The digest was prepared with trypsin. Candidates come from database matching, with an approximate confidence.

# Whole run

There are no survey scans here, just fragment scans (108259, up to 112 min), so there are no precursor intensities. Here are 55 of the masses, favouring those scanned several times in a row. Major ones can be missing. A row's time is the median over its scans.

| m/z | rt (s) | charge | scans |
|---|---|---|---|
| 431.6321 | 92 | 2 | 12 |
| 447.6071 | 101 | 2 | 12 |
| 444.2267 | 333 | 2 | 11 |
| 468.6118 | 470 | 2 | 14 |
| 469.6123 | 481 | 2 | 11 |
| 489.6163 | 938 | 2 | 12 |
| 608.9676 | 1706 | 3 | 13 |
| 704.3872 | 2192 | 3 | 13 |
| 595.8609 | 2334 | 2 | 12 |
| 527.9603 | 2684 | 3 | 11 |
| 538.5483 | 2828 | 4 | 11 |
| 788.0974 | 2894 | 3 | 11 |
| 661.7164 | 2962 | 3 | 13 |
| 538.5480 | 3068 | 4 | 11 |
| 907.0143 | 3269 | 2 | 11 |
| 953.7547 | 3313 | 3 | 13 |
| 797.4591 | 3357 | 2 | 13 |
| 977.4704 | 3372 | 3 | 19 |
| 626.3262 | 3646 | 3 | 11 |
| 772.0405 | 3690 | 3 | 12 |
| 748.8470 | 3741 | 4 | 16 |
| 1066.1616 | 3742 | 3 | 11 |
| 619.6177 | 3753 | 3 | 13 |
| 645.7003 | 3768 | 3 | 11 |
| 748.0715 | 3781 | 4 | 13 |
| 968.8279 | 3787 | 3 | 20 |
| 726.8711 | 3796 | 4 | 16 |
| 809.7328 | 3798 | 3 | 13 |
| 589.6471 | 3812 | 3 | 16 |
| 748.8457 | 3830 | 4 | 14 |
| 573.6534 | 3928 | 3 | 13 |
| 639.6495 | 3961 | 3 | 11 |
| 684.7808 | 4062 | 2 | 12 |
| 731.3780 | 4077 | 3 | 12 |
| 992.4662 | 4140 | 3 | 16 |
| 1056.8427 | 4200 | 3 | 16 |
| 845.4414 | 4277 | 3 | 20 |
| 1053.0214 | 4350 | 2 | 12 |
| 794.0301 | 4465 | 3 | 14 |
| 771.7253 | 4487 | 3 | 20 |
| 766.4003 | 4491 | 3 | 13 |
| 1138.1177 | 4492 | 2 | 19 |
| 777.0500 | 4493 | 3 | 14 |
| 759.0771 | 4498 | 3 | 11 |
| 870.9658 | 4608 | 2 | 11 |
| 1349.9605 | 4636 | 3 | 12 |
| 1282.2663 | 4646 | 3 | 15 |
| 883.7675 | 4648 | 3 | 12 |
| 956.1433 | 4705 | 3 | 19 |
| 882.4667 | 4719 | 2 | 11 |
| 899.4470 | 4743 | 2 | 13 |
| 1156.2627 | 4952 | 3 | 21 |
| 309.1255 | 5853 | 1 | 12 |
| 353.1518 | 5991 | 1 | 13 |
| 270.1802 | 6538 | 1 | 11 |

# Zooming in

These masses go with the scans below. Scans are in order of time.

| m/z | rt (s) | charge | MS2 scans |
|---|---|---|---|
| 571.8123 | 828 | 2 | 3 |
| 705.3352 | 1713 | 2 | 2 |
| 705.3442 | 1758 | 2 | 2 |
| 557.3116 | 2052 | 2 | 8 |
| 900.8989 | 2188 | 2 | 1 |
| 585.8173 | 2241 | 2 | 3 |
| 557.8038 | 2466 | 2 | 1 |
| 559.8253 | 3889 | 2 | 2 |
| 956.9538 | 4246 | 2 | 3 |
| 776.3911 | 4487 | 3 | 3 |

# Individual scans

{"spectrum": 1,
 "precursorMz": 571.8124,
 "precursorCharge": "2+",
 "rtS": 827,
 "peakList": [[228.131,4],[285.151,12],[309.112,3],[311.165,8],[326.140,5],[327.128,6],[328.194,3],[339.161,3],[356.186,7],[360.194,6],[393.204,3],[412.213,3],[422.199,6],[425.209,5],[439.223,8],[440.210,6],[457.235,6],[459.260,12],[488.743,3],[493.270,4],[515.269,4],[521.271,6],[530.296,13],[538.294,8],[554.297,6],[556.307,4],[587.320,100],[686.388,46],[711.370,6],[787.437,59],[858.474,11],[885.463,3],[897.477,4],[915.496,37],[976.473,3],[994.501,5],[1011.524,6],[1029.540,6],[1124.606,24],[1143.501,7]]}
Ion assignments:
360.194,y3
459.260,y4
530.296,y5
587.320,y6
686.388,y7
787.437,y8
858.474,y9
915.496,y10
1029.540,y11
515.269,y11++
228.131,b2
285.151,b3
356.186,b4
457.235,b5
556.307,b6
897.477,y10-H2O
1011.524,y11-H2O
339.161,b4-NH3
439.223,b5-H2O
440.210,b5-NH3
538.294,b6-H2O
328.194,a4
Proposed sequence: LNGATVGAVANR
Conf.: 99%

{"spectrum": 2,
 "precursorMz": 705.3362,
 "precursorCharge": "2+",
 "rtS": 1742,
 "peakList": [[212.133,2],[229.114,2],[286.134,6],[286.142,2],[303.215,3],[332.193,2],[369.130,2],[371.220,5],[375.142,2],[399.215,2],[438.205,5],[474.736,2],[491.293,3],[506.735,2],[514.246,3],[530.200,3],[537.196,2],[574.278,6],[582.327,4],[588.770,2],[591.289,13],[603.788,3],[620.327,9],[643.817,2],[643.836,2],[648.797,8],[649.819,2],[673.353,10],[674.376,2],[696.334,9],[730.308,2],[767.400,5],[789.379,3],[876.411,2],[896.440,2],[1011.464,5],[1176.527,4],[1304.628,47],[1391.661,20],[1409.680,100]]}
Ion assignments:
303.215,y2
491.293,y4
620.327,y5
767.400,y6
896.440,y7
1011.464,y8
591.289,y10++
648.797,y11++
229.114,b2
286.142,b3
399.215,b4
514.246,b5
696.334,prec-H2O++
1409.680,prec
Proposed sequence: IDGLDEFETSKR
Conf.: 45%
Also possible: LDGLDEFETSKR, 45%
I/L variants: identical fragment masses.

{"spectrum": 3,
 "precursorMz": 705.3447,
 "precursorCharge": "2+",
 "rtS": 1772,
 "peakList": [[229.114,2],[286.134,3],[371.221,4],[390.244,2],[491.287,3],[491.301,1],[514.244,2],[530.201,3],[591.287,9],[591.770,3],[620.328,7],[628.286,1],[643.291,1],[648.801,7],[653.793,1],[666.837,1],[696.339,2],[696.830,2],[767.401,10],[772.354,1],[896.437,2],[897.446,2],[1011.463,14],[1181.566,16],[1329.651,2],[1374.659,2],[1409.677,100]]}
Ion assignments:
390.244,y3
491.287,y4
620.328,y5
767.401,y6
896.437,y7
1011.463,y8
1181.566,y10
591.287,y10++
648.801,y11++
229.114,b2
286.134,b3
514.244,b5
643.291,b6
696.339,prec-H2O++
696.830,prec-NH3++
1409.677,prec
897.446,y7 13C
Proposed sequence: IDGLDEFETSKR
Conf.: 50%
Also possible: LDGLDEFETSKR, 50%
I/L variants: identical fragment masses.

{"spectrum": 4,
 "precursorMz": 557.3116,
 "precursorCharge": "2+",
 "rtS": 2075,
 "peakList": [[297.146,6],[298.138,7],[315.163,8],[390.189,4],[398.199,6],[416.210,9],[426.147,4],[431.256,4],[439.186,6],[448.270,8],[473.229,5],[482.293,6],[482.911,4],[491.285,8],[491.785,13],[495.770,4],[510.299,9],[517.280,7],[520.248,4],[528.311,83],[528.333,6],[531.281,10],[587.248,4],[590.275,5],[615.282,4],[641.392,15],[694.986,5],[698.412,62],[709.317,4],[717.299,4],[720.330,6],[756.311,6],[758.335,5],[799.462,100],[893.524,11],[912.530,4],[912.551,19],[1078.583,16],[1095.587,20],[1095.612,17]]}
Ion assignments:
431.256,y5
528.311,y6
641.392,y7
698.412,y8
799.462,y9
912.551,y10
315.163,b3
416.210,b4
473.229,b5
491.285,y11-H2O++
298.138,b3-NH3
398.199,b4-H2O
Proposed sequence: NSLTGLPIGGGK
Conf.: 99%

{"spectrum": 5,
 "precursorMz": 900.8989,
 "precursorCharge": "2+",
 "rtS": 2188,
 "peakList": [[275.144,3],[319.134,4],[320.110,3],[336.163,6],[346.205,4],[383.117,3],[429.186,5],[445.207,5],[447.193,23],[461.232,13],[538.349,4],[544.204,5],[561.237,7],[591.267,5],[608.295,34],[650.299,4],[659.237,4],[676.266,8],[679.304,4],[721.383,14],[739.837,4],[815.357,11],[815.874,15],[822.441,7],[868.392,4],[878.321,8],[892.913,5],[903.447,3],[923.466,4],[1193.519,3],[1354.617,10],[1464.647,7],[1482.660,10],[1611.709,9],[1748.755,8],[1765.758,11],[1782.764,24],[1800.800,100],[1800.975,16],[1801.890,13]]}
Ion assignments:
346.205,y3
461.232,y4
608.295,y5
721.383,y6
822.441,y7
923.466,y8
1354.617,y12
1482.660,y13
815.357,y14++
319.134,b3
447.193,b4
561.237,b5
676.266,b6
878.321,b8
1193.519,b11
591.267,y5-NH3
1464.647,y13-H2O
1611.709,y14-H2O
429.186,b4-H2O
544.204,b5-NH3
659.237,b6-NH3
1800.800,prec
Proposed sequence: GNFQNDSDTTLFDAQK
Conf.: 99%

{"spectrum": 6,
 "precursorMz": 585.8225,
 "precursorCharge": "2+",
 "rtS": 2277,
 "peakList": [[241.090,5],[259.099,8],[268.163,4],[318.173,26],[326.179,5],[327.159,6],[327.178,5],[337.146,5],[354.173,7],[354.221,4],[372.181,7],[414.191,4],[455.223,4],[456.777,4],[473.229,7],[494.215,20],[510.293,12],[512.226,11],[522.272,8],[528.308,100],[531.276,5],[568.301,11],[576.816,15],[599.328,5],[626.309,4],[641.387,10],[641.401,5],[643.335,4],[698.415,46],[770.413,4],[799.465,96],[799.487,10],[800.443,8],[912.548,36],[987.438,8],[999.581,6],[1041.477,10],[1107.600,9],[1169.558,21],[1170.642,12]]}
Against scan 4, the neutral mass is about 57.02 Da heavier. Recurring here: scan 4's y6, y7, y8, y9 and y10. Moved by the same mass: scan 4's b3 to 372.181, b4 to 473.229.
Ion assignments:
318.173,y4
528.308,y6
641.401,y7
698.415,y8
799.465,y9
912.548,y10
456.777,y10++
999.581,y11
259.099,b2
372.181,b3
473.229,b4
643.335,b6
241.090,b2-H2O
354.173,b3-H2O
455.223,b4-H2O
626.309,b6-NH3
576.816,prec-H2O++
1170.642,prec
268.163,int GLP
Proposed sequence: (+57.02)-NSLTGLPIGGGK
Conf.: 75%
Also possible: something else, 25%

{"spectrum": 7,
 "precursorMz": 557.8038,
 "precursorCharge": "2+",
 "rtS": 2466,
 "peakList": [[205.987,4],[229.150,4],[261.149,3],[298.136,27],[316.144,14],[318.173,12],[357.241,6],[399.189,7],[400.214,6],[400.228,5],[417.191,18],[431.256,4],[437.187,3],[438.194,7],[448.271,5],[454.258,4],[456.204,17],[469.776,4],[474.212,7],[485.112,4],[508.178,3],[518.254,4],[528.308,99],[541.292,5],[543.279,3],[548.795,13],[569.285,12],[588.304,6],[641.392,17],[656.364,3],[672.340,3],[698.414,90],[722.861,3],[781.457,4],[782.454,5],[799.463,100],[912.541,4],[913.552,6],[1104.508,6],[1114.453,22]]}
Relative to scan 4, this peptide measures about 0.98 Da heavier. Shared peaks include that scan's y5, y6, y7, y8, y9 and y10. Moved by the same mass: that scan's b3 to 316.144, b4 to 417.191, b5 to 474.212.
Ion assignments:
261.149,y3
318.173,y4
431.256,y5
528.308,y6
641.392,y7
698.414,y8
799.463,y9
400.228,y9++
912.541,y10
316.144,b3
417.191,b4
474.212,b5
781.457,y9-H2O
298.136,b3-H2O
456.204,b5-H2O
569.285,b6-H2O
548.795,prec-H2O++
Proposed sequence: N(+0.98)SLTGLPIGGGK
Conf.: 99%

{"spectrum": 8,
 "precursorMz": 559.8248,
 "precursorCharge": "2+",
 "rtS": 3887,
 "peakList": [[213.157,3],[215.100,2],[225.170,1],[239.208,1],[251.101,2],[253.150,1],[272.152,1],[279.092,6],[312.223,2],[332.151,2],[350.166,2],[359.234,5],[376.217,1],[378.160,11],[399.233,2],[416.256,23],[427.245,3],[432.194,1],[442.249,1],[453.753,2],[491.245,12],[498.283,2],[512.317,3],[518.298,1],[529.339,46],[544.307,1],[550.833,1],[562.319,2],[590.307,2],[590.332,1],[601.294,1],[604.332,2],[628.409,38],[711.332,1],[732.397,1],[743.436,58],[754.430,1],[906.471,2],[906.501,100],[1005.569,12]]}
Ion assignments:
359.234,y3
416.256,y4
529.339,y5
628.409,y6
743.436,y7
906.501,y8
453.753,y8++
1005.569,y9
213.157,b2
376.217,b3
491.245,b4
590.307,b5
399.233,y4-NH3
512.317,y5-NH3
562.319,a5
550.833,prec-H2O++
215.100,int DV
251.101,int YD-CO
279.092,int YD
378.160,int VYD
Proposed sequence: LVYDVLGALR
Conf.: 65%
Also possible: VIYDVLGALR, 35%
Different peptides fit this precursor.

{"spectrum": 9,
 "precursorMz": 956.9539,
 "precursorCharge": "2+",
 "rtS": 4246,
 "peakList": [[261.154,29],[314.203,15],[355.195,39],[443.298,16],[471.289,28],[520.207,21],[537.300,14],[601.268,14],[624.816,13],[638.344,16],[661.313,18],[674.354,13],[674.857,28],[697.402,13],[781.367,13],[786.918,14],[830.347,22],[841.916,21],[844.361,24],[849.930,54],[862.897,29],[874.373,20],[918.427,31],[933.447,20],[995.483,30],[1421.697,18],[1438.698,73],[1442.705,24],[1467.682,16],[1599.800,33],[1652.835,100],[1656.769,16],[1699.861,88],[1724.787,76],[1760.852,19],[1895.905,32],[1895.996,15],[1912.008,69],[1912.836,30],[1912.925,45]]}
Ion assignments:
918.427,y8
261.154,b2
537.300,b4
638.344,b5
995.483,b8
1467.682,b12
1724.787,b14
Proposed sequence: FLLYTNENPNNFQEVA
Conf.: 85%
Also possible: something else, 15%

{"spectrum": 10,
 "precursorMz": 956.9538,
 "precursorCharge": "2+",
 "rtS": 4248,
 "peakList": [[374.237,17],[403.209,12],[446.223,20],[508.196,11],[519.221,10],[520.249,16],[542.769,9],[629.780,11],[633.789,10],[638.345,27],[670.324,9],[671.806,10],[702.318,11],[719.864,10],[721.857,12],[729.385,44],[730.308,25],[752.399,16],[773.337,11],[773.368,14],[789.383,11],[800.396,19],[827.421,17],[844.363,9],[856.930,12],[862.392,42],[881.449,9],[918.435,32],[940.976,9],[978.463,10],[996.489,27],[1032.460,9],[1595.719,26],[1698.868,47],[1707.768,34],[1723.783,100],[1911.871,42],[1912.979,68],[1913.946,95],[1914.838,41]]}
Ion assignments:
446.223,y4
918.435,y8
1032.460,y9
374.237,b3
638.345,b5
752.399,b6
881.449,b7
1595.719,b13
978.463,b8-NH3
1707.768,b14-NH3
508.196,int YTNE
730.308,int PNNFQE
Proposed sequence: FLLYTNENPNNFQEVA
Conf.: 90%

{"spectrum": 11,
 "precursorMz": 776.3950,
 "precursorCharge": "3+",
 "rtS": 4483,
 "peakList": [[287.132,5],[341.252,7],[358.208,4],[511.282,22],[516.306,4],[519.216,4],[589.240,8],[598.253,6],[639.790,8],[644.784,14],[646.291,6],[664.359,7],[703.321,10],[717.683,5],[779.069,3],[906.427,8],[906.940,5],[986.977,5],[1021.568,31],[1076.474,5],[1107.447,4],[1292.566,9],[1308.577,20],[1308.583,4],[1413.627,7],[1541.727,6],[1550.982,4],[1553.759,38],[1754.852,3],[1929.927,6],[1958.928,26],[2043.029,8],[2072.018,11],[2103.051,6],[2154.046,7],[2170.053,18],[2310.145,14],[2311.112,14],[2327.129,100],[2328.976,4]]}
Ion assignments:
1413.627,y13
1541.727,y14
1754.852,y16
906.427,y17++
1958.928,y18
2072.018,y19
Proposed sequence: AALIFGNVKPGDAATLMDYTMK
Conf.: 90%

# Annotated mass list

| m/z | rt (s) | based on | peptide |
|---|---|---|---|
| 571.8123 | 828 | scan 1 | LNGATVGAVANR |
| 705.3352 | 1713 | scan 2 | IDGLDEFETSKR (I or L uncertain) |
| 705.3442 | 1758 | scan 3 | IDGLDEFETSKR (I or L uncertain) |
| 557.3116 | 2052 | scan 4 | NSLTGLPIGGGK |
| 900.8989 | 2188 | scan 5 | GNFQNDSDTTLFDAQK |
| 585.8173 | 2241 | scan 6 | (+57.02)-NSLTGLPIGGGK (uncertain) |
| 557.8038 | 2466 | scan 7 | N(+0.98)SLTGLPIGGGK |
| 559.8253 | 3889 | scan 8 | LVYDVLGALR (uncertain) |
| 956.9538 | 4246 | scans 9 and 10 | FLLYTNENPNNFQEVA |
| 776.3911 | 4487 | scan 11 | AALIFGNVKPGDAATLMDYTMK |